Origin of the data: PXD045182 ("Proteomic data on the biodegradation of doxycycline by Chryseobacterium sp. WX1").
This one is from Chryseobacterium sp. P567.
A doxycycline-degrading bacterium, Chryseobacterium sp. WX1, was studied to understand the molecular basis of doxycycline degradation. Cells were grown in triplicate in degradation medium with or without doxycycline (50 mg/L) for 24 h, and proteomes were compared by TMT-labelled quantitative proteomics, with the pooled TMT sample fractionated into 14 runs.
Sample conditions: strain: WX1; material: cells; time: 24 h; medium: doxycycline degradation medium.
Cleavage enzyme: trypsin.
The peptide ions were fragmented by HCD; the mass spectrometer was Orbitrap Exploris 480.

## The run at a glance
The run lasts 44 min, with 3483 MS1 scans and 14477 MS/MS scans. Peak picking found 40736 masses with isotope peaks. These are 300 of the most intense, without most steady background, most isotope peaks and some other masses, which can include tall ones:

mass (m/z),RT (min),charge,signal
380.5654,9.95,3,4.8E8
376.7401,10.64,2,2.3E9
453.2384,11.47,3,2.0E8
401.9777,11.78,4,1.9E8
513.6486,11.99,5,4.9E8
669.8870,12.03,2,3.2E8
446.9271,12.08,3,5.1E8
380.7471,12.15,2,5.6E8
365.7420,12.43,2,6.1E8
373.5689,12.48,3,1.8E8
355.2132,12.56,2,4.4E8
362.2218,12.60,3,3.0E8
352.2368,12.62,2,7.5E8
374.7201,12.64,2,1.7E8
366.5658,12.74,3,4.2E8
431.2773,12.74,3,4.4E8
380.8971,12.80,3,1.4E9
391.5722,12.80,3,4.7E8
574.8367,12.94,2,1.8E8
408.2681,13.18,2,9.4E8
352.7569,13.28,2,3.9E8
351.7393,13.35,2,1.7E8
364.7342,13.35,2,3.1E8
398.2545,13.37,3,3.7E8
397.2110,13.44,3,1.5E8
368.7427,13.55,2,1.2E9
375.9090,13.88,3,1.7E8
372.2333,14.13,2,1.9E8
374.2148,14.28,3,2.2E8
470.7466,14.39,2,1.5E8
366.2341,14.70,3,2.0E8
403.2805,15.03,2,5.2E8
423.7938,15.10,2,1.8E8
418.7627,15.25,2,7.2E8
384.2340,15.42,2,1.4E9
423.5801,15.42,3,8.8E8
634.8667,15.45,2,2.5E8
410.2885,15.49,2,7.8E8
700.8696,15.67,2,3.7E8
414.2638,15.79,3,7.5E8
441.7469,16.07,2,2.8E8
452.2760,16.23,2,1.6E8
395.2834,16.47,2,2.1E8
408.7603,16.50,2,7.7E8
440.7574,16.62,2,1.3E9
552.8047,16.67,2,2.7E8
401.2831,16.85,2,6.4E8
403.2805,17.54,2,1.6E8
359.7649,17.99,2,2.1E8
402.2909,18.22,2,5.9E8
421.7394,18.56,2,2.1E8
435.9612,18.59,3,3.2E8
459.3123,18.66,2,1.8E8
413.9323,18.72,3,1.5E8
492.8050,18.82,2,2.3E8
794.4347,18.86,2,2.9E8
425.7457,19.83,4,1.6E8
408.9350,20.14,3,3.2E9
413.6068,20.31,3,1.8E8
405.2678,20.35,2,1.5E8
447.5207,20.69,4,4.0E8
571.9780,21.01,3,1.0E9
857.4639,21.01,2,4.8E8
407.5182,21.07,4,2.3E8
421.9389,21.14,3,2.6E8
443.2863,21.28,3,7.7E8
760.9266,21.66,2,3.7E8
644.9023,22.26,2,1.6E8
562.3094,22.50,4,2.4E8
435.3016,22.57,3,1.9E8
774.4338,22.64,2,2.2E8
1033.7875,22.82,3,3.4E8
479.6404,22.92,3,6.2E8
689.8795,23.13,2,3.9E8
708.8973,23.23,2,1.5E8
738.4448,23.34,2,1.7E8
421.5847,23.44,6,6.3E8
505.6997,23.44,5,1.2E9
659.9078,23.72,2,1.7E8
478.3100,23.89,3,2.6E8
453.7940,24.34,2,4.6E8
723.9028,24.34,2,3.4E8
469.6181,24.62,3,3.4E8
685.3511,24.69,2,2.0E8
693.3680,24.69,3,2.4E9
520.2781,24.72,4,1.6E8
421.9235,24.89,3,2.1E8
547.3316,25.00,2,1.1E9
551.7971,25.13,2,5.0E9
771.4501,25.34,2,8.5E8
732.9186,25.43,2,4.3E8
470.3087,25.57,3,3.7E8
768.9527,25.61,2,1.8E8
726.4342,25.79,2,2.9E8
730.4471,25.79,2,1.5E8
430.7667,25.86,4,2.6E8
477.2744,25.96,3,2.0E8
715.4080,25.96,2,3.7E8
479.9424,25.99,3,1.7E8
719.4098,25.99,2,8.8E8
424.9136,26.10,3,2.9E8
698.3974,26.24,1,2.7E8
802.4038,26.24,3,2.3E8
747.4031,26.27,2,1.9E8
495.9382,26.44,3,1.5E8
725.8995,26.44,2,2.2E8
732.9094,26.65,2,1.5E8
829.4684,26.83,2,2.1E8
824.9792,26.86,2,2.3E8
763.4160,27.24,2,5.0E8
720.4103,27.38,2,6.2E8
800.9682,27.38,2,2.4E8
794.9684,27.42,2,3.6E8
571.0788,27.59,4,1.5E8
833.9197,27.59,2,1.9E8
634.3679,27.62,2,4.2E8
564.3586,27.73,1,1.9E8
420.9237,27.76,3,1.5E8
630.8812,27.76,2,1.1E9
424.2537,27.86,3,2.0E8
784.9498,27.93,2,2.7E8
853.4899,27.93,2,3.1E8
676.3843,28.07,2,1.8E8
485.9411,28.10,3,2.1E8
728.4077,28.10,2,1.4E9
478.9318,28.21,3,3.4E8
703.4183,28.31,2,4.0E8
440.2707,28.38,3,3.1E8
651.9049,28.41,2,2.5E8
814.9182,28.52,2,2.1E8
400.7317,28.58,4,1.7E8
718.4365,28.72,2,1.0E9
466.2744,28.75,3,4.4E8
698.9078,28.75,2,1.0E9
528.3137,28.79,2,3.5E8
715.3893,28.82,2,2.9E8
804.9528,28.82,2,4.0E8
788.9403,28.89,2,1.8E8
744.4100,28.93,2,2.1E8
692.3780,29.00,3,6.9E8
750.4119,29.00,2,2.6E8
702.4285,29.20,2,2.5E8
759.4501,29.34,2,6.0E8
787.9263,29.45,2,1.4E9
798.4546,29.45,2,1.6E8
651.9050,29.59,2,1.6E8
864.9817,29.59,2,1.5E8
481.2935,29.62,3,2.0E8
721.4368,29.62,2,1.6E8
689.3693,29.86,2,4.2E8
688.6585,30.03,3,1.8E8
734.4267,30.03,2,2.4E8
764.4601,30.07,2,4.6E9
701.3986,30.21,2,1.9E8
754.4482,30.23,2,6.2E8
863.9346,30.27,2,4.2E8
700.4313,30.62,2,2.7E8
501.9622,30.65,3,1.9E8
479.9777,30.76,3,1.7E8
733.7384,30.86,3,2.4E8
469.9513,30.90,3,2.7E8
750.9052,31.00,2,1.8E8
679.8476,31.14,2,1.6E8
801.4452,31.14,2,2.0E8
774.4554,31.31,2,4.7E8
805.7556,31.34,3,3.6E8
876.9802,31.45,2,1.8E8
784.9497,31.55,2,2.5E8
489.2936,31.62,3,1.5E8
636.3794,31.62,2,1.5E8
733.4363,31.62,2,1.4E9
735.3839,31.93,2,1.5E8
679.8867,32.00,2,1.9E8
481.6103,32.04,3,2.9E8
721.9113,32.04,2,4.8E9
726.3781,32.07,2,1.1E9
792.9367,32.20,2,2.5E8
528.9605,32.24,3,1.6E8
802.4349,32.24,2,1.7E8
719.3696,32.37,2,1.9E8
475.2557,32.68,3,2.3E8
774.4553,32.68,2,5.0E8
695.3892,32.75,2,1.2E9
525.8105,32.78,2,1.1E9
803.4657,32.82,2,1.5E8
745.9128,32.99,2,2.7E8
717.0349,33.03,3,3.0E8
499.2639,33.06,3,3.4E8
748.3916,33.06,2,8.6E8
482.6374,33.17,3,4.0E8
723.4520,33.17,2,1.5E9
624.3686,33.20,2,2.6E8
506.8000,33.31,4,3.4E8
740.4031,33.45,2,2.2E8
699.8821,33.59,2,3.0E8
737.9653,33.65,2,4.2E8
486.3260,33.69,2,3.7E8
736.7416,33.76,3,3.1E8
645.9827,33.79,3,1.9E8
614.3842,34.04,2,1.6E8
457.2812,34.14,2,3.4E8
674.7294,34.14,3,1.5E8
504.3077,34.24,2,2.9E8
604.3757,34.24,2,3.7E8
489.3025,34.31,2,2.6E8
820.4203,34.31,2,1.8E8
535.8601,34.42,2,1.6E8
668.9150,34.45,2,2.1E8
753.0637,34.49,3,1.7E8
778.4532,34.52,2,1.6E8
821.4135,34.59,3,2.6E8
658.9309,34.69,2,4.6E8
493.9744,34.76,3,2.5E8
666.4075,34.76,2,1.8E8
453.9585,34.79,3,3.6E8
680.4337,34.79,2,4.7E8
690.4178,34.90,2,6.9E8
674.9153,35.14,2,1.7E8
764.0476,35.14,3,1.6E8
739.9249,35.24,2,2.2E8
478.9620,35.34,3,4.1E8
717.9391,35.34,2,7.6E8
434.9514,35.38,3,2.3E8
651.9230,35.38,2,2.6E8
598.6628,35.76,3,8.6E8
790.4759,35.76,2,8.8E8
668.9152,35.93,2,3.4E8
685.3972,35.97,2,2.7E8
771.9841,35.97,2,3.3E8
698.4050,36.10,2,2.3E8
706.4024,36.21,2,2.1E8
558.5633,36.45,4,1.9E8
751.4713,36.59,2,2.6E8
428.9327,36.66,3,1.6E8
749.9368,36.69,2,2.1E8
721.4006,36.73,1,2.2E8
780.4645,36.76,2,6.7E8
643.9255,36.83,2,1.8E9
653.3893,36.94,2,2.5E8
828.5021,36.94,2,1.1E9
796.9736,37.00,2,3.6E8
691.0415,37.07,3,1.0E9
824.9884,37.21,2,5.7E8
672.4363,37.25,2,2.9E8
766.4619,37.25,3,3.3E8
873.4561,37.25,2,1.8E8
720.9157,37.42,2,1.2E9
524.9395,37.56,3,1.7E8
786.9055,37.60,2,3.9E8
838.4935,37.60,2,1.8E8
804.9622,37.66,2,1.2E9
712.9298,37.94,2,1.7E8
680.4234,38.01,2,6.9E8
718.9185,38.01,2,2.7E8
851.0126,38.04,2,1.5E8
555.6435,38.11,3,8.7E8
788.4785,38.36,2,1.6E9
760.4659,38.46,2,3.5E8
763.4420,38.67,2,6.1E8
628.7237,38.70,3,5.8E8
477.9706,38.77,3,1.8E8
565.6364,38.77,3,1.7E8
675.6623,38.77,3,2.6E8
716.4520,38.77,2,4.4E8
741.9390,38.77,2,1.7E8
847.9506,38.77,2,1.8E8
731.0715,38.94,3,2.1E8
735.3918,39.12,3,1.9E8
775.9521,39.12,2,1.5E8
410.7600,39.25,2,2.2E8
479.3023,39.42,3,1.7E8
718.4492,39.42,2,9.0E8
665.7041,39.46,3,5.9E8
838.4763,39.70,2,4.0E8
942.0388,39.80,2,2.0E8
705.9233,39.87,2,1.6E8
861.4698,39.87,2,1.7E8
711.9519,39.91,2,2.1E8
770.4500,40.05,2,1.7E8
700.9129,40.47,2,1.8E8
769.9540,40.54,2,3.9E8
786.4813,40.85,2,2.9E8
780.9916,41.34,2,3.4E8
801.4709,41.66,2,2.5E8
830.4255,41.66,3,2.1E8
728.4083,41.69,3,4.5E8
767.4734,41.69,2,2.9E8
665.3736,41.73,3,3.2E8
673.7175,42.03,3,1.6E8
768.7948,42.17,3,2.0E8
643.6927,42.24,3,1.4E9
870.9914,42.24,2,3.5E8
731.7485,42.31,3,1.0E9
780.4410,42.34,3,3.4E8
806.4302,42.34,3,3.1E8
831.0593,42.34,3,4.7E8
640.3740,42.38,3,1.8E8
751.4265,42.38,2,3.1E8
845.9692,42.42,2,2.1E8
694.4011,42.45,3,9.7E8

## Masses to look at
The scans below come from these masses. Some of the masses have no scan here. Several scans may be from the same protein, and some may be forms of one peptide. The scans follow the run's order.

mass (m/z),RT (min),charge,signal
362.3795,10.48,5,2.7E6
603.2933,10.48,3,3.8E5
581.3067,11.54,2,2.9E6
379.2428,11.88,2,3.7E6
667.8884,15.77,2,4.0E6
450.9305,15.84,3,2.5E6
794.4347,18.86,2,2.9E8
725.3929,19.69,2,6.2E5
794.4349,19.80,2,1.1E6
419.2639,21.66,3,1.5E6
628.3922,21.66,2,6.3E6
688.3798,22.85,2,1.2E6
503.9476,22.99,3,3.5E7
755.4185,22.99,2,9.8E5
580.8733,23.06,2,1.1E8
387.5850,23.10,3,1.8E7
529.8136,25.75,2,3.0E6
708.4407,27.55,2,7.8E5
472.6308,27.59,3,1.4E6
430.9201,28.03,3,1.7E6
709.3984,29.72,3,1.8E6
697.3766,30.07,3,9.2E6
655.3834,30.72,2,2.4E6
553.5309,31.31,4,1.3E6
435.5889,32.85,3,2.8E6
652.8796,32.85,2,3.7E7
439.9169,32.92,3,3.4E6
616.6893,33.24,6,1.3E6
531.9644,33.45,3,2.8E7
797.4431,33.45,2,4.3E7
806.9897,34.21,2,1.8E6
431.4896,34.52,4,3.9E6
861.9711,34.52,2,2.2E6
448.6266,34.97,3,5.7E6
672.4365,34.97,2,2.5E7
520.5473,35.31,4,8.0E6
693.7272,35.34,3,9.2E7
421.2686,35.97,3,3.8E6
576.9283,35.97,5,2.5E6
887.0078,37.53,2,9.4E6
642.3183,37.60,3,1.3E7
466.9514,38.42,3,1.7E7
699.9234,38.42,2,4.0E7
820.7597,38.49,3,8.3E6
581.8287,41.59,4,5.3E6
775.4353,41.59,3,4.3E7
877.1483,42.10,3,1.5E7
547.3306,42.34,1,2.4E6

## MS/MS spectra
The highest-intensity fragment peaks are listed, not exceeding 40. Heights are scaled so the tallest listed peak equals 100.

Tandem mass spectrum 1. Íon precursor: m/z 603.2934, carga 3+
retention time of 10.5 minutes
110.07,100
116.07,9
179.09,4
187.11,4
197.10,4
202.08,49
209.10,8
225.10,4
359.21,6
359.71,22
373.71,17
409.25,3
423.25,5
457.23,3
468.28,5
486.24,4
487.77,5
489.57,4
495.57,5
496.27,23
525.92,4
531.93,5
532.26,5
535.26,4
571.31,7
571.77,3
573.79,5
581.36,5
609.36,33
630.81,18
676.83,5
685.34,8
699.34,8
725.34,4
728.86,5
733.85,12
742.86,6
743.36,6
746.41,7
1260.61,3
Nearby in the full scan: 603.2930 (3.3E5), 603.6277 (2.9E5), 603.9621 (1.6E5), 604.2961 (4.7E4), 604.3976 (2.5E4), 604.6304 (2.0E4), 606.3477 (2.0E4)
Labelled peaks:
y1	116.07
y2	187.11
y13 2+	725.34
b1	359.21
b2	496.27
b3	609.36
b4	746.41
b4 2+	373.71
b5 2+	423.25
b6 2+	487.77
b8 2+	573.79
b9	1260.61
b9 2+	630.81
b10 2+	699.34
b11 2+	742.86
b11-H2O 2+	733.85
a2	468.28
a3	581.36
internal HS-CO	197.10
internal HA	209.10
internal HS	225.10
imm(H)	110.07
b11 2+ M+1	743.36
Likeliest peptide: [+229.1629]-EHIHVEGDNHSHAP
Estimated confidence: 99%

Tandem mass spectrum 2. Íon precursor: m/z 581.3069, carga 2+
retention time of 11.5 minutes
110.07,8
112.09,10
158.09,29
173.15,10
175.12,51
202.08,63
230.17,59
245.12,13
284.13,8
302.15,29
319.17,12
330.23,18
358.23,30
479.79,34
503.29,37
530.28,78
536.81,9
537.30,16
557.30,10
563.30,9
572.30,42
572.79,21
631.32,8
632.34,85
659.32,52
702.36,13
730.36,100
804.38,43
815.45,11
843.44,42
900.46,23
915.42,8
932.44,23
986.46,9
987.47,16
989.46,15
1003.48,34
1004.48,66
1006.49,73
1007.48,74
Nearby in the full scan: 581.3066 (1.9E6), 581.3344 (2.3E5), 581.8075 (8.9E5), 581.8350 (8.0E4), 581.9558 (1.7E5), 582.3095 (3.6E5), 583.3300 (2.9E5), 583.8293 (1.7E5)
Labelled peaks:
y1	175.12
y3	319.17
y5	503.29
y6	632.34
y8	804.38
b1	358.23
b3	530.28
b4	659.32
b5	730.36
b6	843.44
b7	900.46
y1-NH3	158.09
y2-NH3	245.12
y3-NH3	302.15
a1	330.23
a4	631.32
a5	702.36
a6	815.45
p-H2O 2+	572.30
p-NH3 2+	572.79
imm(R-NH3)	112.09
tag ion	230.17
Likeliest peptide: [+229.1629]-QGDEAIGSR
Estimated confidence: 99%

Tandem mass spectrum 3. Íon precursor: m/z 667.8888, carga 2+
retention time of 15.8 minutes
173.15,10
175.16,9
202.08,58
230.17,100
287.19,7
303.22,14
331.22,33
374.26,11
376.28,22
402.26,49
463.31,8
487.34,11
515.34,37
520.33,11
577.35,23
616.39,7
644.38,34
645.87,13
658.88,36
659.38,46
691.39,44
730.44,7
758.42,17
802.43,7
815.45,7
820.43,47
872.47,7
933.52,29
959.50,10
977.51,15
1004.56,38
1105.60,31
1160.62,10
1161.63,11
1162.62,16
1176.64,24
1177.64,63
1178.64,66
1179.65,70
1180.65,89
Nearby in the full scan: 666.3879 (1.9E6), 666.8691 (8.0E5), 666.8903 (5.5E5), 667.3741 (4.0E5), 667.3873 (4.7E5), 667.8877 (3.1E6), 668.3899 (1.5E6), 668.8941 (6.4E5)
Labelled peaks:
y1	376.28
y2	463.31
y3	520.33
y4	577.35
y5	691.39
y6	820.43
y7	933.52
y8	1004.56
b1	331.22
b2	402.26
b3	515.34
b4	644.38
b5	758.42
b6	815.45
b7	872.47
b8	959.50
y6-H2O	802.43
a1	303.22
a2	374.26
a3	487.34
a4	616.39
p-H2O 2+	658.88
p-NH3 2+	659.38
tag ion	230.17
Likeliest peptide: [+229.1629]-TAIENGGSK[+229.1629]
Estimated confidence: 85%
Runners-up: [+229.1629]-TALENGGSK[+229.1629], 15%

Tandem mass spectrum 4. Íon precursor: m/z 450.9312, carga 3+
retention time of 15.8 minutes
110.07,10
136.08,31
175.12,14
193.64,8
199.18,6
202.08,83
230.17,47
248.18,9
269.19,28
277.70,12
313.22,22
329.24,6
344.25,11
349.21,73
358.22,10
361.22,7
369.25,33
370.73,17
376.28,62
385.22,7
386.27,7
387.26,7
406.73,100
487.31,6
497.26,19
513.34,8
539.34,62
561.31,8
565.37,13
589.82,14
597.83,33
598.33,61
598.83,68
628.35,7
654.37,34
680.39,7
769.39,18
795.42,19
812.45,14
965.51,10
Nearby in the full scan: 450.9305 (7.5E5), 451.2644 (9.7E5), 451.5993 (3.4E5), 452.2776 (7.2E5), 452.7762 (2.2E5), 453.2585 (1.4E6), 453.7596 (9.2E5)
Labelled peaks:
y1	376.28
y2	539.34
y3	654.37
y4	769.39
y6	965.51
b1	386.27
b1 2+	193.64
b4 2+	349.21
b5	812.45
b5 2+	406.73
b3-NH3	565.37
b4-NH3	680.39
b5-NH3	795.42
imm(Y)	136.08
tag ion	230.17
Likeliest peptide: [+229.1629]-RPVDDYK[+229.1629]
Estimated confidence: 99%

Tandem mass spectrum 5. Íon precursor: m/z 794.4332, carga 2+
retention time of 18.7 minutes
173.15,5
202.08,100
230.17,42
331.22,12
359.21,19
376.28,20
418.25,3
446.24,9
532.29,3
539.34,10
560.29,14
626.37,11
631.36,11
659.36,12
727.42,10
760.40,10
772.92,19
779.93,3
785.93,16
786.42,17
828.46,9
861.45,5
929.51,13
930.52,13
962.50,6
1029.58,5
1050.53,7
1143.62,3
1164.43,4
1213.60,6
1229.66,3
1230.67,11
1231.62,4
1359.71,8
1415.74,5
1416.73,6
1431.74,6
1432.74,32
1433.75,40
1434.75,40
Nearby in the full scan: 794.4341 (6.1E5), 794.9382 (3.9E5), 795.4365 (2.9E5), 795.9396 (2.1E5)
Labelled peaks:
y1	376.28
y2	539.34
y3	626.37
y4	727.42
y5	828.46
y6	929.51
y9	1229.66
b1	359.21
b2	446.24
b3	560.29
b4	659.36
b5	760.40
b6	861.45
b7	962.50
a1	331.22
a2	418.25
a3	532.29
a4	631.36
tag ion	230.17
y6 M+1	930.52
Likeliest peptide: [+229.1629]-ESNVTTTSYK[+229.1629]
Estimated confidence: 99%

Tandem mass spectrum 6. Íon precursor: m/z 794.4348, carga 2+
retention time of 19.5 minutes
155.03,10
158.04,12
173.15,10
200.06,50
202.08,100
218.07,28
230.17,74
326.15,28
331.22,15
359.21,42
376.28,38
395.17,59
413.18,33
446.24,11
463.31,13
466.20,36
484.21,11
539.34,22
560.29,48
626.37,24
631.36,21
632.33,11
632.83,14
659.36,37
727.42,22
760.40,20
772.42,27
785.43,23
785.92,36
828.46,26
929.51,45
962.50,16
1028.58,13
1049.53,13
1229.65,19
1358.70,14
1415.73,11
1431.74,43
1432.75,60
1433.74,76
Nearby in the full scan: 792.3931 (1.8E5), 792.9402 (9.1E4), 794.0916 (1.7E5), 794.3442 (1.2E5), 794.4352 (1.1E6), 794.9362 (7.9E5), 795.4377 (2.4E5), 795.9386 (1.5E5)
The same precursor as scan 5. Shared peaks include that scan's b7, y1, y2, y3, y4, y5, y6 and y9.
Labelled peaks:
y1	376.28
y2	539.34
y3	626.37
y4	727.42
y5	828.46
y6	929.51
y7	1028.58
y9	1229.65
b1	359.21
b2	446.24
b3	560.29
b4	659.36
b5	760.40
b7	962.50
b8	1049.53
a1	331.22
a4	631.36
p-H2O 2+	785.43
p-NH3 2+	785.92
tag ion	230.17
Likeliest peptide: [+229.1629]-ESNVTTTSYK[+229.1629]
Estimated confidence: 99%

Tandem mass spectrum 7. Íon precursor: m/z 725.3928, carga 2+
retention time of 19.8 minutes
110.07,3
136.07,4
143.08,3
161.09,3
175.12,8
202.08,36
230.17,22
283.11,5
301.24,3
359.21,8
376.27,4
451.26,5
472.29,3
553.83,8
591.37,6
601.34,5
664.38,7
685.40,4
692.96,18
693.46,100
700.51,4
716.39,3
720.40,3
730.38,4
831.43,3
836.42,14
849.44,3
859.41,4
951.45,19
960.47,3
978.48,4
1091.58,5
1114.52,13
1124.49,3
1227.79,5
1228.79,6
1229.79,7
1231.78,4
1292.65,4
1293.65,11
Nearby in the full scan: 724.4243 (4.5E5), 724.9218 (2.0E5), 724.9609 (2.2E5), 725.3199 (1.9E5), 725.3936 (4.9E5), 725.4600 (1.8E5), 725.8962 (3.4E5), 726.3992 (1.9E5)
Labelled peaks:
y1	376.27
y4	591.37
y5	720.40
y6	849.44
y7	978.48
y8	1091.58
b1	359.21
b2	472.29
b3	601.34
b4	730.38
b5	859.41
b6	960.47
y6-H2O	831.43
p-H2O 2+	716.39
tag ion	230.17
Likeliest peptide: [+229.1629]-ELEEETGGK[+229.1629]
Estimated confidence: 99%

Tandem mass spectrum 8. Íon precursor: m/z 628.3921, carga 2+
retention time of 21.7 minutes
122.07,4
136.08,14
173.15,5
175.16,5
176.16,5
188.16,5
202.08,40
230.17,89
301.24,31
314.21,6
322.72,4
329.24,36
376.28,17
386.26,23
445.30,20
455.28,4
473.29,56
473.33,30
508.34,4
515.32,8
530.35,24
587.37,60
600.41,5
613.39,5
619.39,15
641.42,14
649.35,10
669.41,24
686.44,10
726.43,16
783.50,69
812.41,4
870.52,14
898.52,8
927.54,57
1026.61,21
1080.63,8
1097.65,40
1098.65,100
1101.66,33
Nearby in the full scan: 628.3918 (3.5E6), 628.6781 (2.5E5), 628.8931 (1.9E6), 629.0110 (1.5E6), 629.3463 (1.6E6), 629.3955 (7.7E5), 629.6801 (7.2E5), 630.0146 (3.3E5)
Labelled peaks:
y1	376.28
y2	473.33
y3	530.35
y4	587.37
y5	686.44
y6	783.50
y7	870.52
y8	927.54
b1	329.24
b2	386.26
b3	473.29
b5	669.41
b6	726.43
b3-H2O	455.28
a1	301.24
a3	445.30
a5	641.42
p-H2O 2+	619.39
tag ion	230.17
Likeliest peptide: [+229.1629]-VGSPVGGPK[+229.1629]
Estimated confidence: 99%

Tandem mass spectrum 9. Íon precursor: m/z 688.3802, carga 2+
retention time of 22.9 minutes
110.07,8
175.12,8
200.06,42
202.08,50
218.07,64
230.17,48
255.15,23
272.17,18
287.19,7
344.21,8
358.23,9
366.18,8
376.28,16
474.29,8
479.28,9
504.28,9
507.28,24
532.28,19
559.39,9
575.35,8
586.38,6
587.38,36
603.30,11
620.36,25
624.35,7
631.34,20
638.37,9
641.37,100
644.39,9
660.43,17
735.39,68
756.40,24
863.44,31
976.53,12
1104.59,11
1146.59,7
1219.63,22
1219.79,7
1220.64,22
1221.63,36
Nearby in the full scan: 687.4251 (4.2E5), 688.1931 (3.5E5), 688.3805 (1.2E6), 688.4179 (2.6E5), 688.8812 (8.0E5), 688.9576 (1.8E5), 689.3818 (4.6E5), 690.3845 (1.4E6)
Labelled peaks:
y1	175.12
y2	272.17
y5	641.37
y6	756.40
b1	287.19
b2	344.21
b3	507.28
b4	620.36
b5	735.39
b6	863.44
b7	976.53
b8	1104.59
y2-NH3	255.15
y5-NH3	624.35
a3	479.28
tag ion	230.17
Likeliest peptide: [+229.1629]-GGYIDQIQPR
Estimated confidence: 99%

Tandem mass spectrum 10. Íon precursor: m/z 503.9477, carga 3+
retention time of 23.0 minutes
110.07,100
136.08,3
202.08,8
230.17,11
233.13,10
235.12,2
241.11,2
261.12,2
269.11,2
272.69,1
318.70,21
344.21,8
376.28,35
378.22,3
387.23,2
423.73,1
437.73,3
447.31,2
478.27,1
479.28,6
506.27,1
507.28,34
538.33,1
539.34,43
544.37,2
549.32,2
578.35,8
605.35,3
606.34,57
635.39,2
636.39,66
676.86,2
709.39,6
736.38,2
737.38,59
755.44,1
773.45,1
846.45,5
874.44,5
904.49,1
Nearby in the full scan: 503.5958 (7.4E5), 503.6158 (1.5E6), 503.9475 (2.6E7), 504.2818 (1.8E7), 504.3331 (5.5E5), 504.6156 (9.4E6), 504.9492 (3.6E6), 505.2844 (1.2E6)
Labelled peaks:
y1	376.28
y2	539.34
y3	636.39
y3 2+	318.70
y4	773.45
y4 2+	387.23
y5	904.49
b1	344.21
b2	507.28
b3	606.34
b4	737.38
b5	874.44
b5 2+	437.73
y4-H2O	755.44
a2	479.28
a3	578.35
a4	709.39
a5	846.45
internal PY-CO	233.13
internal HP	235.12
internal MH-CO	241.11
internal PY	261.12
internal MH	269.11
imm(H)	110.07
imm(Y)	136.08
tag ion	230.17
Likeliest peptide: [+229.1629]-NYVMHPYK[+229.1629]
Estimated confidence: 99%

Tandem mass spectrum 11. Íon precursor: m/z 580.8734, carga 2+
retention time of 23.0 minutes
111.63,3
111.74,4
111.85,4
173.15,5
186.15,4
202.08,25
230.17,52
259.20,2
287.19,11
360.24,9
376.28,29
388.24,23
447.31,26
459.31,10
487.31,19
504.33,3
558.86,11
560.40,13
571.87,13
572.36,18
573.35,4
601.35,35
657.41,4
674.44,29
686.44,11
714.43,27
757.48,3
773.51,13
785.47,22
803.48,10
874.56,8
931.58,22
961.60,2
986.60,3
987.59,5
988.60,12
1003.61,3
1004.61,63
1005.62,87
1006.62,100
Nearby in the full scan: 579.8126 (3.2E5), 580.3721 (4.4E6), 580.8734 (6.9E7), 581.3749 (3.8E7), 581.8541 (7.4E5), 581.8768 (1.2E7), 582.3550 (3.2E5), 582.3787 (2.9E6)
Labelled peaks:
y1	376.28
y2	447.31
y3	560.40
y4	674.44
y5	773.51
y6	874.56
b1	287.19
b2	388.24
b3	487.31
b4	601.35
b5	714.43
b6	785.47
y4-NH3	657.41
a1	259.20
a2	360.24
a3	459.31
a4	573.35
a5	686.44
a6	757.48
p-H2O 2+	571.87
p-NH3 2+	572.36
tag ion	230.17
Likeliest peptide: [+229.1629]-GTVNLAK[+229.1629]
Estimated confidence: 99%

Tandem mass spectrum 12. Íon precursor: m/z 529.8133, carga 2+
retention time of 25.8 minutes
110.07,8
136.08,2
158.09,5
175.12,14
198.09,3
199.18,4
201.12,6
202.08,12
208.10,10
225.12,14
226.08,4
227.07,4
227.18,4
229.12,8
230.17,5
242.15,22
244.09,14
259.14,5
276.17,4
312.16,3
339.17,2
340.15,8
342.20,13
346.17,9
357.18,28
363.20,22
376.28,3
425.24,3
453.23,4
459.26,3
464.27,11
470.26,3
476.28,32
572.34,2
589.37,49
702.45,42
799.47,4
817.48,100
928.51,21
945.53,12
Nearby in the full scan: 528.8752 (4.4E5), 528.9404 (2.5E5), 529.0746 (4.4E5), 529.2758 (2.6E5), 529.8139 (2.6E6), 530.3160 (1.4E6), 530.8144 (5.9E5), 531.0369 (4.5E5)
Labelled peaks:
y1	175.12
y2	276.17
y3	363.20
y4	476.28
y5	589.37
y6	702.45
y7	817.48
y8	945.53
b2	242.15
b3	357.18
b4	470.26
y1-NH3	158.09
y2-NH3	259.14
y3-NH3	346.17
y4-NH3	459.26
y5-NH3	572.34
y7-H2O	799.47
y8-NH3	928.51
y8-H2O 2+	464.27
b2-NH3	225.12
b3-H2O	339.17
b3-NH3	340.15
b4-NH3	453.23
internal IL-CO	199.18
internal IS	201.12
internal IL	227.18
internal DI	229.12
internal QD	244.09
internal DIL	342.20
Likeliest peptide: LQDILISTR
Estimated confidence: 99%

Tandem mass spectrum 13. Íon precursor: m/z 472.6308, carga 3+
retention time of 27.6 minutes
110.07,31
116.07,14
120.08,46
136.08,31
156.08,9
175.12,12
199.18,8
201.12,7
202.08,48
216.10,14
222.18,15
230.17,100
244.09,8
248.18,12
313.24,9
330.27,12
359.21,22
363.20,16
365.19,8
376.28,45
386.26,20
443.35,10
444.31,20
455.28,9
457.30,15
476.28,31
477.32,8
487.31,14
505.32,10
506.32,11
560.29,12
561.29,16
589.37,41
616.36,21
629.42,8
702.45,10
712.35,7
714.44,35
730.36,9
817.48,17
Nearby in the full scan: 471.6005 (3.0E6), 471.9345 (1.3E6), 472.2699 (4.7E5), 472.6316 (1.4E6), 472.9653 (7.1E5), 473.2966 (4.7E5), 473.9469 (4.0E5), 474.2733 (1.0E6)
Against scan 12, this peptide measures about 357.26 Da heavier. Shared peaks include that scan's y1, y3, y4, y5, y6 and y7. Shifted by that mass: that scan's b3 to 714.44 (b4 here).
Labelled peaks:
y1	175.12
y3	363.20
y4	476.28
y5	589.37
y6	702.45
y7	817.48
b4	714.44
a1	330.27
a2	443.35
tag ion	230.17
Likeliest peptide: K[+229.1629]LQDILISTR
Estimated confidence: 95%

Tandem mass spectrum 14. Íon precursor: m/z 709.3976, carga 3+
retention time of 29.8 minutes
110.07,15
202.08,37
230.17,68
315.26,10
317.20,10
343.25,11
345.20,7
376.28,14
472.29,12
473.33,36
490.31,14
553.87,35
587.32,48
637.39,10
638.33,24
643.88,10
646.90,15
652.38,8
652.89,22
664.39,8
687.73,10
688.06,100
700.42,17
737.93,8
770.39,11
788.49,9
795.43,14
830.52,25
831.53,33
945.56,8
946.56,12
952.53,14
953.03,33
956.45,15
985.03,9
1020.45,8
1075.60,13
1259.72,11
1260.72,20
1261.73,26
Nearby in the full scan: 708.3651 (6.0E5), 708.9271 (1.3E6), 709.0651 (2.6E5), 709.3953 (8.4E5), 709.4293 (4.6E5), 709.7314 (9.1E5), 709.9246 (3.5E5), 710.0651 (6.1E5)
Labelled peaks:
y1	376.28
y2	473.33
y5 2+	553.87
y7 2+	646.90
b1	345.20
b7	1020.45
b5-CH4SO	770.39
b7-CH4SO	956.45
a1	317.20
p-CH4SO 3+	688.06
tag ion	230.17
Likeliest peptide: [+229.1629]-DM[+15.9949]NIDADLYK[+229.1629]PK[+229.1629]
Estimated confidence: 70%
Runners-up: none of these, 30%

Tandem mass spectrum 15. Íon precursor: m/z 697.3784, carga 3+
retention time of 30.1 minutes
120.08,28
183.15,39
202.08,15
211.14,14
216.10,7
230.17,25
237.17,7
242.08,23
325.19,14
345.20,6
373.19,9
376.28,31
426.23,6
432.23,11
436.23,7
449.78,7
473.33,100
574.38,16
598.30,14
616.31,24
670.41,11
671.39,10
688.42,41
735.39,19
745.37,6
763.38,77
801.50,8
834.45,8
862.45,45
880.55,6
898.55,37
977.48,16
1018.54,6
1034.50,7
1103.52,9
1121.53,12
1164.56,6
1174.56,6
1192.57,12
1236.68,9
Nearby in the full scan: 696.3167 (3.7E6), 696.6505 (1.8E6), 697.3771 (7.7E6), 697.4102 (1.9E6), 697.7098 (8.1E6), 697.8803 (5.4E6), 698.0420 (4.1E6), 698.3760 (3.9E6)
Labelled peaks:
y1	376.28
y2	473.33
y2 2+	237.17
y3	574.38
y4	688.42
y5	801.50
y6	898.55
y6 2+	449.78
b1	345.20
b2	432.23
b4	616.31
b5	763.38
b6	862.45
b7	977.48
b8	1034.50
b9	1121.53
b10	1192.57
y4-H2O	670.41
y4-NH3	671.39
y6-H2O	880.55
b4-H2O	598.30
b5-H2O	745.37
b9-H2O	1103.52
b10-H2O	1174.56
a5	735.39
a6	834.45
internal PI-CO	183.15
internal PI	211.14
internal NT	216.10
internal PIN	325.19
internal PINT	426.23
imm(F)	120.08
tag ion	230.17
Likeliest peptide: [+229.1629]-DSPSFVN[+0.9840]GSAPINTPK[+229.1629]
Estimated confidence: 99%

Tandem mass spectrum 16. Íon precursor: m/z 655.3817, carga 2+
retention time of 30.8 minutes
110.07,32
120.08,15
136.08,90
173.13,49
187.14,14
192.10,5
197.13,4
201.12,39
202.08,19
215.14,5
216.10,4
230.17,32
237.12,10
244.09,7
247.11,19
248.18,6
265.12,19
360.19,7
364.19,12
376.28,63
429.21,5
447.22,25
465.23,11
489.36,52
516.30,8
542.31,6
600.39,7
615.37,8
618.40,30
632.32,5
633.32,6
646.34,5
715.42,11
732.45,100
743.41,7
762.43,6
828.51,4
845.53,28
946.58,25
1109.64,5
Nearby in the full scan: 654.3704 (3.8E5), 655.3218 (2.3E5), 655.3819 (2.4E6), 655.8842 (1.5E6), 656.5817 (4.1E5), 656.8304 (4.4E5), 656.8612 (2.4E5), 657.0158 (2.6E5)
Labelled peaks:
y1	376.28
y2	489.36
y3	618.40
y4	732.45
y5	845.53
y6	946.58
y7	1109.64
b2	201.12
b3	364.19
b4	465.23
y3-H2O	600.39
y4-NH3	715.42
y5-NH3	828.51
b4-H2O	447.22
a2	173.13
internal TI-CO	187.14
internal TI-H2O	197.13
internal TI	215.14
internal NE-CO	216.10
internal YT-CO	237.12
internal NE	244.09
internal YT-H2O	247.11
internal YT	265.12
imm(Y)	136.08
tag ion	230.17
Likeliest peptide: SLYTINELK[+229.1629]
Estimated confidence: 99%

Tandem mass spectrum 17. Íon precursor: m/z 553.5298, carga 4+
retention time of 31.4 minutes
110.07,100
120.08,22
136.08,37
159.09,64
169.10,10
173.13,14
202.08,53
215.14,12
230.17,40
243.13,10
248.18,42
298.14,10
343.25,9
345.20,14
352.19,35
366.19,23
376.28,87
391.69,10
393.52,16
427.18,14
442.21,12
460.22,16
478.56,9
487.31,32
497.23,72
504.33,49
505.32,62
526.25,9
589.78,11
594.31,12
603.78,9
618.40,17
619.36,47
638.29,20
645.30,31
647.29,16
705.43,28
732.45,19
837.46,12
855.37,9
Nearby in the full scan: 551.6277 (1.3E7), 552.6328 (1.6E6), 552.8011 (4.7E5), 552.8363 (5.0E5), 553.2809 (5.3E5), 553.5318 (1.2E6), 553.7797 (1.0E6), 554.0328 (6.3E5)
Labelled peaks:
y1	376.28
y2	504.33
y3	619.36
y4	732.45
b1	345.20
b2	460.22
b4	645.30
b5 2+	391.69
b6 2+	442.21
b8 2+	603.78
b9 2+	647.29
y2-NH3	487.31
b9-H2O 2+	638.29
imm(H)	110.07
imm(W)	159.09
tag ion	230.17
Likeliest peptide: [+229.1629]-N[+0.9840]DANHTWHSWLDQK[+229.1629]
Estimated confidence: 99%

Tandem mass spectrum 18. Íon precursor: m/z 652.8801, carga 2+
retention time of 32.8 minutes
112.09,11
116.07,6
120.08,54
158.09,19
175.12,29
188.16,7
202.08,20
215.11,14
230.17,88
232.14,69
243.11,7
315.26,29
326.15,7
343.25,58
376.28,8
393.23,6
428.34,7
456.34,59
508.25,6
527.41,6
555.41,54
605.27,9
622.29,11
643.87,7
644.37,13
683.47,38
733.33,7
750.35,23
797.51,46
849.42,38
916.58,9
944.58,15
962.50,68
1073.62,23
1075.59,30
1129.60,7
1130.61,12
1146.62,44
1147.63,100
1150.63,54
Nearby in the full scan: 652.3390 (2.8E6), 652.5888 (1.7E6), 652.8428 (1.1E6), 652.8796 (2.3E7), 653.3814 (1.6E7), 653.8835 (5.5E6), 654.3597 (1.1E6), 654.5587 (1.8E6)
Labelled peaks:
y1	175.12
y2	232.14
y4	508.25
y5	622.29
y6	750.35
y7	849.42
y8	962.50
b1	343.25
b2	456.34
b3	555.41
b4	683.47
b5	797.51
b6	944.58
b7	1073.62
y1-NH3	158.09
y2-NH3	215.11
y5-NH3	605.27
y6-NH3	733.33
a1	315.26
a2	428.34
a3	527.41
a6	916.58
p-H2O 2+	643.87
p-NH3 2+	644.37
internal QN	243.11
imm(R-NH3)	112.09
imm(F)	120.08
tag ion	230.17
Likeliest peptide: [+229.1629]-LLVQNFEGR
Estimated confidence: 99%

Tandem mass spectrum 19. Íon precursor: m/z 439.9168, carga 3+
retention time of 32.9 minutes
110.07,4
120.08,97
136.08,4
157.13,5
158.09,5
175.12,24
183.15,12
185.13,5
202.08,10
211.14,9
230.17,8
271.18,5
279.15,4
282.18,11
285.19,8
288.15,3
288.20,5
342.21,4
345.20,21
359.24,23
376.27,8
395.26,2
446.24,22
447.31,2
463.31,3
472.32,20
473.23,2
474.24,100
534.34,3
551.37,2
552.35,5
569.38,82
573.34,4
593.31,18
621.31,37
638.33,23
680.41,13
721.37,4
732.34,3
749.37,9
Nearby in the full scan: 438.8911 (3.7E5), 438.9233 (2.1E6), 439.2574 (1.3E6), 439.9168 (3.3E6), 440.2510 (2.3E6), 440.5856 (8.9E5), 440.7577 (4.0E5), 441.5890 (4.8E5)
Labelled peaks:
y1	175.12
y2	288.20
y3	359.24
y4	472.32
y5	569.38
y5 2+	285.19
b1	345.20
b2	474.24
b3	621.31
b4	749.37
y1-NH3	158.09
y2-NH3	271.18
y3-NH3	342.21
y5-NH3	552.35
y6-NH3	680.41
b4-NH3	732.34
a2	446.24
a3	593.31
a4	721.37
internal LA-CO	157.13
internal PL-CO	183.15
internal LA	185.13
internal PL	211.14
internal PLA	282.18
internal PLAL	395.26
imm(F)	120.08
tag ion	230.17
Likeliest peptide: [+229.1629]-DEFQPLALR
Estimated confidence: 99%

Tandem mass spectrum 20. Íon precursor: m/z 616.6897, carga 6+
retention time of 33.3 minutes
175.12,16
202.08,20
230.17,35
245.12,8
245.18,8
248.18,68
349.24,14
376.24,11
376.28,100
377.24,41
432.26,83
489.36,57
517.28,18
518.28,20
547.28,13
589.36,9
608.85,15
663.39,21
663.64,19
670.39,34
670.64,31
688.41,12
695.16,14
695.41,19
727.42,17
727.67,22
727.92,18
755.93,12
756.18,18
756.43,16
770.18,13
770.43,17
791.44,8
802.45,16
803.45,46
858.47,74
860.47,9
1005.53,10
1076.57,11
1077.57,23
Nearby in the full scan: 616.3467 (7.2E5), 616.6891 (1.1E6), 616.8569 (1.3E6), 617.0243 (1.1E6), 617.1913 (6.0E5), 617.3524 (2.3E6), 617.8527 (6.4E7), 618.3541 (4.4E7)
Labelled peaks: none
Likeliest peptide: not identified

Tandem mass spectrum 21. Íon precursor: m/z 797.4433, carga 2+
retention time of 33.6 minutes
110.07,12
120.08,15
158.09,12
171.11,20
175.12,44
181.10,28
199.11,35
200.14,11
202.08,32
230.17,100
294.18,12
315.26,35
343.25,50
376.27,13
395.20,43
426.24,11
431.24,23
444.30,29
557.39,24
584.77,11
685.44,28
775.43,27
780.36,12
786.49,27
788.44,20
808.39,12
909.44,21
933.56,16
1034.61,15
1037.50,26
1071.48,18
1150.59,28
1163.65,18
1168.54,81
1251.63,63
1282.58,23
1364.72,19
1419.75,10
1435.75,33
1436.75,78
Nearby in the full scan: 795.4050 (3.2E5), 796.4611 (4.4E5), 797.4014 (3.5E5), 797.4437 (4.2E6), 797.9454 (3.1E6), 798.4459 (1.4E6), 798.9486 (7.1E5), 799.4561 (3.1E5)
Labelled peaks:
y1	175.12
y3	431.24
y6	808.39
y7	909.44
y8	1037.50
y9	1150.59
y10	1251.63
b1	343.25
b2	444.30
b3	557.39
b4	685.44
b5	786.49
b6	933.56
b7	1034.61
b8	1163.65
y1-NH3	158.09
a1	315.26
p-H2O 2+	788.44
imm(F)	120.08
tag ion	230.17
Likeliest peptide: [+229.1629]-LTLQTFTEQQR
Estimated confidence: 99%

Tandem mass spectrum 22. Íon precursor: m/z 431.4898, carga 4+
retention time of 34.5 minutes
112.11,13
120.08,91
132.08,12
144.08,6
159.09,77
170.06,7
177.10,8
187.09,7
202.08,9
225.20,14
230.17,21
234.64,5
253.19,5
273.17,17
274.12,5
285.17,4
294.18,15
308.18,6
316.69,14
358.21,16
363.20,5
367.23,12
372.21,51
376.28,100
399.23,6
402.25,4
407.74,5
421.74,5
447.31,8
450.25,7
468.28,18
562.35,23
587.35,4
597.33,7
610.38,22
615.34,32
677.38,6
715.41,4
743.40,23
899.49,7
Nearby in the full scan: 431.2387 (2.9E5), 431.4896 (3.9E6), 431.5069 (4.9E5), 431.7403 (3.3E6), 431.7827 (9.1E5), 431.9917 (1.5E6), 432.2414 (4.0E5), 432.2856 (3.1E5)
Labelled peaks:
y1	376.28
y2	562.35
y3	677.38
b1	367.23
b2	468.28
b2 2+	234.64
b3	615.34
b3 2+	308.18
b4	743.40
b4 2+	372.21
b5 2+	421.74
b6	899.49
b6 2+	450.25
y2-NH3 2+	273.17
b3-H2O	597.33
b4-H2O 2+	363.20
a3	587.35
a4	715.41
imm(F)	120.08
imm(W)	159.09
tag ion	230.17
Likeliest peptide: [+229.1629]-HTFQVGFDWK[+229.1629]
Estimated confidence: 99%

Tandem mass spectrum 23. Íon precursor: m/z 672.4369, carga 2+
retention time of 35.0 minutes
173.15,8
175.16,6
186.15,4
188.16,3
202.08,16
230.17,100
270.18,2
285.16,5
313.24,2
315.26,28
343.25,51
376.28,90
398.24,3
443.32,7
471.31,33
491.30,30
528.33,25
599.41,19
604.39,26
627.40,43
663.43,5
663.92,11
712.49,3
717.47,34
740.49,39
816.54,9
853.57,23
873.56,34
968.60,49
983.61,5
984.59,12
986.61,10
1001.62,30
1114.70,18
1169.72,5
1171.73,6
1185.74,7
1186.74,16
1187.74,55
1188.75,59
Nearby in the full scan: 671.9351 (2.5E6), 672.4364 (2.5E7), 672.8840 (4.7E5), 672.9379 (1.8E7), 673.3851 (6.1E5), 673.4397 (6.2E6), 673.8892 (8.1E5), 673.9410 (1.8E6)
Labelled peaks:
y1	376.28
y2	491.30
y3	604.39
y4	717.47
y5	816.54
y6	873.56
y7	1001.62
b1	343.25
b2	471.31
b3	528.33
b4	627.40
b5	740.49
b6	853.57
b7	968.60
y7-H2O	983.61
y7-NH3	984.59
a1	315.26
a2	443.32
a4	599.41
a5	712.49
p-H2O 2+	663.43
p-NH3 2+	663.92
internal GVL	270.18
internal QGV	285.16
internal QGVL	398.24
tag ion	230.17
Likeliest peptide: [+229.1629]-LQGVLIDK[+229.1629]
Estimated confidence: 99%

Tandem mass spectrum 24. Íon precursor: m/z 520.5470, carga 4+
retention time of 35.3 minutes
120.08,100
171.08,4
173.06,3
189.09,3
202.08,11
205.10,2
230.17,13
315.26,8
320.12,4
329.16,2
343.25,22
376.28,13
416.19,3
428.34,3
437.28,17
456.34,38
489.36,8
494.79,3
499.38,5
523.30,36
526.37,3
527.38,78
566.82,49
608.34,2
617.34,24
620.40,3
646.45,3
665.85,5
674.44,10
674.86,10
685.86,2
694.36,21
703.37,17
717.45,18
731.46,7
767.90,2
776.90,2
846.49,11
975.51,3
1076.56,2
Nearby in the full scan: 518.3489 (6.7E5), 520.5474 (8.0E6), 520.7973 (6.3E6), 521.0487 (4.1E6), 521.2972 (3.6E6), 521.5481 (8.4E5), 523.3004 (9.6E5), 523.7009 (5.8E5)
Labelled peaks:
y1	376.28
y2	489.36
y3	620.40
y4	717.45
y5 2+	437.28
y6 2+	494.79
y7 2+	523.30
y8 2+	566.82
y9 2+	617.34
y10 2+	674.86
y11 2+	703.37
y12 2+	776.90
b1	343.25
b2	456.34
b3	527.38
b4	674.44
b5	731.46
b6	846.49
y9-H2O 2+	608.34
y10-H2O 2+	665.85
y11-H2O 2+	694.36
y12-H2O 2+	767.90
a1	315.26
a2	428.34
a3	499.38
a4	646.45
internal TS-H2O	171.08
internal GD	173.06
internal TS	189.09
internal FG	205.10
internal FGD	320.12
internal GDR	329.16
internal SGDR	416.19
imm(F)	120.08
tag ion	230.17
Likeliest peptide: [+229.1629]-IIAFGDTSGDRPMLK[+229.1629]
Estimated confidence: 99%

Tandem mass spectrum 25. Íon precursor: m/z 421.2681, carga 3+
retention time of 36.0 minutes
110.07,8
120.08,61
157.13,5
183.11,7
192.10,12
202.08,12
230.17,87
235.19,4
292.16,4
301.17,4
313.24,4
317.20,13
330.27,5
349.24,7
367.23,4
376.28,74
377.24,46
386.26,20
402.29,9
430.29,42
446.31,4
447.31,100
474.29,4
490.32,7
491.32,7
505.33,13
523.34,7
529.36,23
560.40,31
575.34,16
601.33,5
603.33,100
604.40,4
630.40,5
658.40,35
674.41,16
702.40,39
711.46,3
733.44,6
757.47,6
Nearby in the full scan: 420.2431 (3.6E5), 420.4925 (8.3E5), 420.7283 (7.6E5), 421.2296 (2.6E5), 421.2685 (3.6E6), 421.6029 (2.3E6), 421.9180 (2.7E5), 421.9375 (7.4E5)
Labelled peaks:
y1	376.28
y2	447.31
y3	560.40
b1	377.24
b2	474.29
b3	603.33
b4	702.40
y2-NH3	430.29
a1	349.24
a3	575.34
a4	674.41
imm(F)	120.08
tag ion	230.17
Likeliest peptide: [+229.1629]-FPEVLAK[+229.1629]
Estimated confidence: 99%

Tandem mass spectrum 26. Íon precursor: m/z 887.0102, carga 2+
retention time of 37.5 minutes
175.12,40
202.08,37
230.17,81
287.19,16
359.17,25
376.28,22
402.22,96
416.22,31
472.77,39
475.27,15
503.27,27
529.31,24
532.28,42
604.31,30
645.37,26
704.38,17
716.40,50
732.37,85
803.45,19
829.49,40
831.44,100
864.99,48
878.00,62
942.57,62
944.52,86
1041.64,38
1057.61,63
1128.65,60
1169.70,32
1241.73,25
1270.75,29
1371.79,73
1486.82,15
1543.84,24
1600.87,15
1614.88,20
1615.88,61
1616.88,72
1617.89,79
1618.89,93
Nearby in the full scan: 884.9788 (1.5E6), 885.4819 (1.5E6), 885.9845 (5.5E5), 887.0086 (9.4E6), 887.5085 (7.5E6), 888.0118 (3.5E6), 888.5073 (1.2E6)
Labelled peaks:
y1	175.12
y5	532.28
y6	645.37
y7	716.40
y8	829.49
y9	942.57
y10	1041.64
y11	1169.70
y12	1270.75
y13	1371.79
y14	1486.82
b1	287.19
b2	402.22
b3	503.27
b4	604.31
b5	732.37
b6	831.44
b7	944.52
b8	1057.61
b9	1128.65
b10	1241.73
y3-NH3	359.17
a5	704.38
a6	803.45
p-H2O 2+	878.00
tag ion	230.17
Likeliest peptide: [+229.1629]-GDTTQVLLAIGVNSR
Estimated confidence: 99%

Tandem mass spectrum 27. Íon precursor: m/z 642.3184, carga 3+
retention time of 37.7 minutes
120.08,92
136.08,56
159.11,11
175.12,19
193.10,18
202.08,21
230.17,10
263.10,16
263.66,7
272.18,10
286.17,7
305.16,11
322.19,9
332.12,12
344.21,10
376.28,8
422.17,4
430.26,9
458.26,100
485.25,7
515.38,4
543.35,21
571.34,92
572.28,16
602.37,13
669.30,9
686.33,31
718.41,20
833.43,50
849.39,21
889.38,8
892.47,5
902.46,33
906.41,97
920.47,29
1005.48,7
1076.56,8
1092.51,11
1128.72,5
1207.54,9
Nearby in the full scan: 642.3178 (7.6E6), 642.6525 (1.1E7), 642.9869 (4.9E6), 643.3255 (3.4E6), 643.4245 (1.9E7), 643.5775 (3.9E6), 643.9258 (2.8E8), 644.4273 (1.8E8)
Labelled peaks:
y1	175.12
y2	322.19
y3	485.25
y4	572.28
y5	686.33
y6	849.39
y7	906.41
y8	1005.48
y9	1092.51
y10	1207.54
b1	344.21
b2	458.26
b3	571.34
b4	718.41
b5	833.43
b6	920.47
b8	1076.56
y2-NH3	305.16
y5-NH3	669.30
y7-NH3	889.38
b6-H2O	902.46
a2	430.26
a3	543.35
a6	892.47
internal FD	263.10
internal GYNS	422.17
imm(F)	120.08
imm(Y)	136.08
tag ion	230.17
Likeliest peptide: [+229.1629]-NNIFDSVGYNSYFR
Estimated confidence: 99%

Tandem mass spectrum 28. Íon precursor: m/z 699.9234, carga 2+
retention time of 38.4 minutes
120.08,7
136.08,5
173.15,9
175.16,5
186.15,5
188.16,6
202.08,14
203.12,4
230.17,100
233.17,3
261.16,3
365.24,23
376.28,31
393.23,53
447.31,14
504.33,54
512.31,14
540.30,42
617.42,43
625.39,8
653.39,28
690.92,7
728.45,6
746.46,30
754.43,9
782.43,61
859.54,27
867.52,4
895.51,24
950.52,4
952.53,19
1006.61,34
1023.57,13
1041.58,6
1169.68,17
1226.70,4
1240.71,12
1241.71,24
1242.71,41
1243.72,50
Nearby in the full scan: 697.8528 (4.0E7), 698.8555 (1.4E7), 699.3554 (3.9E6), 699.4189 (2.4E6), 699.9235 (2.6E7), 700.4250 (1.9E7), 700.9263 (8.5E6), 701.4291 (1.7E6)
Labelled peaks:
y1	376.28
y2	447.31
y3	504.33
y4	617.42
y5	746.46
y6	859.54
y7	1006.61
b1	393.23
b2	540.30
b3	653.39
b4	782.43
b5	895.51
b6	952.53
b7	1023.57
y5-H2O	728.45
a1	365.24
a2	512.31
a3	625.39
a4	754.43
a5	867.52
p-H2O 2+	690.92
internal FL-CO	233.17
internal FL	261.16
imm(F)	120.08
imm(Y)	136.08
tag ion	230.17
Likeliest peptide: [+229.1629]-YFLELGAK[+229.1629]
Estimated confidence: 99%

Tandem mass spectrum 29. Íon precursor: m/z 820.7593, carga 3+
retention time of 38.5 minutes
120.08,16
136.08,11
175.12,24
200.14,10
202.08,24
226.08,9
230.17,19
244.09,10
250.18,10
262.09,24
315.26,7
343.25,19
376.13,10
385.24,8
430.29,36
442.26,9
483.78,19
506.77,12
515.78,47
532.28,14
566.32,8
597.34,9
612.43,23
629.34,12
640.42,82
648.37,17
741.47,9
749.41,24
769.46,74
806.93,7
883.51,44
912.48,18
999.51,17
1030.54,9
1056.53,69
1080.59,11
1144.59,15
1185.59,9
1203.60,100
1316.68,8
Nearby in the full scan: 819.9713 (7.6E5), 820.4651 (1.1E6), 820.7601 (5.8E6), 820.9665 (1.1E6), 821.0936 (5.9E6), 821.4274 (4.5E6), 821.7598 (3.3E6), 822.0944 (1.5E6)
Labelled peaks:
y1	175.12
b1	343.25
b2	430.29
b4	640.42
b5	769.46
b6	883.51
a1	315.26
a4	612.43
a5	741.47
imm(F)	120.08
imm(Y)	136.08
tag ion	230.17
Likeliest peptide: [+229.1629]-ISPIENMNIFGSYTSTTSLR
Estimated confidence: 90%

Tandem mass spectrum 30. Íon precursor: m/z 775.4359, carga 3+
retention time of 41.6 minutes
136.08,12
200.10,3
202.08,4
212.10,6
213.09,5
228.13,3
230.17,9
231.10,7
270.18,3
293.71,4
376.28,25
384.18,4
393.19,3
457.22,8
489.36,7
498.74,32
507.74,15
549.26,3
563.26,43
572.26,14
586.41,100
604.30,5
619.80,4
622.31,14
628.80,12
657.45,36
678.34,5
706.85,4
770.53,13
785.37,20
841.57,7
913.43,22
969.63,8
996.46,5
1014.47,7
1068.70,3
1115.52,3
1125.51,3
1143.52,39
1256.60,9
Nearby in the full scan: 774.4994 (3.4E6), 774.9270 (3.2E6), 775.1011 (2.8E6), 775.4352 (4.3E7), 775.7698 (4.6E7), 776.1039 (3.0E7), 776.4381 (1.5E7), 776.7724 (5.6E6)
Labelled peaks:
y1	376.28
y2	489.36
y3	586.41
y3 2+	293.71
y4	657.45
y5	770.53
y6	841.57
y8	969.63
y9	1068.70
b4	622.31
b5	785.37
b6	913.43
b7	1014.47
b8	1143.52
b9	1256.60
b4-H2O	604.30
b7-H2O	996.46
b8-H2O	1125.51
a8	1115.52
internal GAA	200.10
internal TE-H2O	213.09
internal VGA	228.13
internal TE	231.10
internal IVG	270.18
imm(Y)	136.08
tag ion	230.17
Likeliest peptide: [+229.1629]-MSSSYQTEIVGAALAPLK[+229.1629]
Estimated confidence: 99%

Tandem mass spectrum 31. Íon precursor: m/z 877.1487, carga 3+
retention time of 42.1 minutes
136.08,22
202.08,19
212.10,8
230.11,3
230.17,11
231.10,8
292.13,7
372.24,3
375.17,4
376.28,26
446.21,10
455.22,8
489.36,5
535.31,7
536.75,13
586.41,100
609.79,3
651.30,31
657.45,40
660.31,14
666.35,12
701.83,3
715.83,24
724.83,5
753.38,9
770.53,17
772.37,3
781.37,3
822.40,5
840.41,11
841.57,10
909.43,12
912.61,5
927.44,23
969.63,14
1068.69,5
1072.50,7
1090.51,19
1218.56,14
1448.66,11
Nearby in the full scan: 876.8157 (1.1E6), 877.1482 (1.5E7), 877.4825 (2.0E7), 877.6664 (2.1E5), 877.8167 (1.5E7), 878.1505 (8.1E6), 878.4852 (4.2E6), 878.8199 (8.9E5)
Relative to scan 30, this peptide measures about 305.14 Da heavier. The peaks in common include that scan's y1, y2, y3, y4, y5, y6, y8 and y9. Shifted by that mass: that scan's b4 to 927.44 (b7 here), b5 to 1090.51 (b8 here), b6 to 1218.56 (b9 here), b8 to 1448.66 (b11 here).
Labelled peaks:
y1	376.28
y2	489.36
y3	586.41
y4	657.45
y5	770.53
y6	841.57
y7	912.61
y8	969.63
y9	1068.69
b2	372.24
b3	535.31
b4	666.35
b5	753.38
b6	840.41
b7	927.44
b8	1090.51
b9	1218.56
b11	1448.66
b6-H2O	822.40
b7-H2O	909.43
b8-H2O	1072.50
internal QT-H2O	212.10
internal QT	230.11
internal TE	231.10
internal YQ	292.13
imm(Y)	136.08
tag ion	230.17
Likeliest peptide: [+229.1629]-AAYMSSSYQTEIVGAALAPLK[+229.1629]
Estimated confidence: 99%

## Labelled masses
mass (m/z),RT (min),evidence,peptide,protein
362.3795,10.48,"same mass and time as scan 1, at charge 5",[+229.1629]-EHIHVEGDNHSHAP,Cytochrome C biogenesis protein CcsB (A0A411DTT0)
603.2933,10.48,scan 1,[+229.1629]-EHIHVEGDNHSHAP,Cytochrome C biogenesis protein CcsB (A0A411DTT0)
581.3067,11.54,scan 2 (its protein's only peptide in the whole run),[+229.1629]-QGDEAIGSR,recA (rests on one peptide)
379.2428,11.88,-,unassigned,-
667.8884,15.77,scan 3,[+229.1629]-TAIENGGSK[+229.1629],Glyoxalase/bleomycin resistance/extradiol dioxygenase family protein (A0A411DMD9)
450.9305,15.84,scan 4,[+229.1629]-RPVDDYK[+229.1629],TonB-dependent siderophore receptor (A0A411DNI3)
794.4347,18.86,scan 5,[+229.1629]-ESNVTTTSYK[+229.1629],TonB-dependent siderophore receptor (A0A411DNI3)
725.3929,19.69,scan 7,[+229.1629]-ELEEETGGK[+229.1629],Short-chain dehydrogenase (A0A0N0IUV3)
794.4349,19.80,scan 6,[+229.1629]-ESNVTTTSYK[+229.1629],TonB-dependent siderophore receptor (A0A411DNI3)
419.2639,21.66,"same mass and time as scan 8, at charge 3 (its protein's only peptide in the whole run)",[+229.1629]-VGSPVGGPK[+229.1629],SbsA Ig-like domain-containing protein (A0A411DNW9) (rests on one peptide)
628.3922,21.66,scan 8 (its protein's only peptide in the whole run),[+229.1629]-VGSPVGGPK[+229.1629],SbsA Ig-like domain-containing protein (A0A411DNW9) (rests on one peptide)
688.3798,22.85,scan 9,[+229.1629]-GGYIDQIQPR,TonB-dependent siderophore receptor (A0A411DNI3)
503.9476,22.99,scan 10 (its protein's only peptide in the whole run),[+229.1629]-NYVMHPYK[+229.1629],prfB (rests on one peptide)
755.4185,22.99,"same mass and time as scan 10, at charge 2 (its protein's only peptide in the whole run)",[+229.1629]-NYVMHPYK[+229.1629],prfB (rests on one peptide)
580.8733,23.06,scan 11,[+229.1629]-GTVNLAK[+229.1629],TonB-dependent siderophore receptor (A0A411DNI3)
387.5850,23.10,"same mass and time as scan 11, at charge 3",[+229.1629]-GTVNLAK[+229.1629],TonB-dependent siderophore receptor (A0A411DNI3)
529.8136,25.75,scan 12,LQDILISTR,Cytochrome C biogenesis protein CcsB (A0A411DTT0)
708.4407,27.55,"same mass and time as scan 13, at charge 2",K[+229.1629]LQDILISTR,Cytochrome C biogenesis protein CcsB (A0A411DTT0)
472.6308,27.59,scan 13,K[+229.1629]LQDILISTR,Cytochrome C biogenesis protein CcsB (A0A411DTT0)
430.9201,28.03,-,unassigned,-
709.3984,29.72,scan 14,[+229.1629]-DM[+15.9949]NIDADLYK[+229.1629]PK[+229.1629] (uncertain),"DNA 3'-5' helicase (A0A411DQ55), if the peptide is right"
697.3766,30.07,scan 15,[+229.1629]-DSPSFVN[+0.9840]GSAPINTPK[+229.1629],TonB-dependent siderophore receptor (A0A411DNI3)
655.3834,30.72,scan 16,SLYTINELK[+229.1629],Cytochrome C biogenesis protein CcsB (A0A411DTT0)
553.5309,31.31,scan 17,[+229.1629]-N[+0.9840]DANHTWHSWLDQK[+229.1629],Cytochrome C biogenesis protein CcsB (A0A411DTT0)
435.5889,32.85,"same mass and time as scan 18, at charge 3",[+229.1629]-LLVQNFEGR,Cytochrome C biogenesis protein CcsB (A0A411DTT0)
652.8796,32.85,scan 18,[+229.1629]-LLVQNFEGR,Cytochrome C biogenesis protein CcsB (A0A411DTT0)
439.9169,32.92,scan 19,[+229.1629]-DEFQPLALR,a variant or close relative of Cytochrome C biogenesis protein CcsB (A0A411DTT0)
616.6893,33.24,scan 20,unassigned,-
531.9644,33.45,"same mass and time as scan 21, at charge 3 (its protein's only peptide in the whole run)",[+229.1629]-LTLQTFTEQQR,Glycoside hydrolase family 125 protein (A0A411DRD1) (rests on one peptide)
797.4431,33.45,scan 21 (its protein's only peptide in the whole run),[+229.1629]-LTLQTFTEQQR,Glycoside hydrolase family 125 protein (A0A411DRD1) (rests on one peptide)
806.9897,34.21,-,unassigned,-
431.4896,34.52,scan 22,[+229.1629]-HTFQVGFDWK[+229.1629],TonB-dependent siderophore receptor (A0A411DNI3)
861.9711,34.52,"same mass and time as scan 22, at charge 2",[+229.1629]-HTFQVGFDWK[+229.1629],TonB-dependent siderophore receptor (A0A411DNI3)
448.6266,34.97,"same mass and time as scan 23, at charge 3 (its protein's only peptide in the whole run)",[+229.1629]-LQGVLIDK[+229.1629],Cytochrome C oxidase (A0A0N0ZVM9) (rests on one peptide)
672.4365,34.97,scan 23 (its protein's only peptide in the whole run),[+229.1629]-LQGVLIDK[+229.1629],Cytochrome C oxidase (A0A0N0ZVM9) (rests on one peptide)
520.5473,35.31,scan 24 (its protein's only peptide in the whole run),[+229.1629]-IIAFGDTSGDRPMLK[+229.1629],HAD-IB family hydrolase (A0A1Z3VXB7) (rests on one peptide)
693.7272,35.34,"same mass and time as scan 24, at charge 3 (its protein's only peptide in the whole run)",[+229.1629]-IIAFGDTSGDRPMLK[+229.1629],HAD-IB family hydrolase (A0A1Z3VXB7) (rests on one peptide)
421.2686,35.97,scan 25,[+229.1629]-FPEVLAK[+229.1629],DNA 3'-5' helicase (A0A411DQ55)
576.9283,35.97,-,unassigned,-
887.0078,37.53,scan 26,[+229.1629]-GDTTQVLLAIGVNSR,Glyoxalase/bleomycin resistance/extradiol dioxygenase family protein (A0A411DMD9)
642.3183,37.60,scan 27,[+229.1629]-NNIFDSVGYNSYFR,TonB-dependent siderophore receptor (A0A411DNI3)
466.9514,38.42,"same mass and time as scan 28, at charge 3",[+229.1629]-YFLELGAK[+229.1629],Short-chain dehydrogenase (A0A0N0IUV3)
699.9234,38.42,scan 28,[+229.1629]-YFLELGAK[+229.1629],Short-chain dehydrogenase (A0A0N0IUV3)
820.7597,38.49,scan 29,[+229.1629]-ISPIENMNIFGSYTSTTSLR,TonB-dependent siderophore receptor (A0A411DNI3)
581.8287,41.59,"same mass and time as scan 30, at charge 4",[+229.1629]-MSSSYQTEIVGAALAPLK[+229.1629],TonB-dependent siderophore receptor (A0A411DNI3)
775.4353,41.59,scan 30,[+229.1629]-MSSSYQTEIVGAALAPLK[+229.1629],TonB-dependent siderophore receptor (A0A411DNI3)
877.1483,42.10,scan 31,[+229.1629]-AAYMSSSYQTEIVGAALAPLK[+229.1629],TonB-dependent siderophore receptor (A0A411DNI3)
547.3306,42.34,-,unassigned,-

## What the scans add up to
- Scans 1, 12, 13, 16, 17, 18 and 19: 7 peptides of Cytochrome C biogenesis protein CcsB (EU348_22100, A0A411DTT0, Chryseobacterium indologenes) or of its close relatives.
- Scans 3 and 26: 2 peptides of Glyoxalase/bleomycin resistance/extradiol dioxygenase family protein (EU348_09750, A0A411DMD9, Chryseobacterium indologenes). These scans cover residues 69-83 and 92-100 of its 136 residues.
- Scans 4, 5, 6, 9, 11, 15, 22, 27, 29, 30 and 31: 10 peptides of TonB-dependent siderophore receptor (EU348_12360, A0A411DNI3, Chryseobacterium indologenes). These scans cover residues 260-266, 311-331, 371-390, 472-491, 590-605, 636-642 and 690-713 of its 723 residues.
- Scans 7 and 28: 2 peptides of Short-chain dehydrogenase (AOB46_17190, A0A0N0IUV3, Chryseobacterium indologenes). These scans cover residues 35-42 and 59-67 of its 293 residues.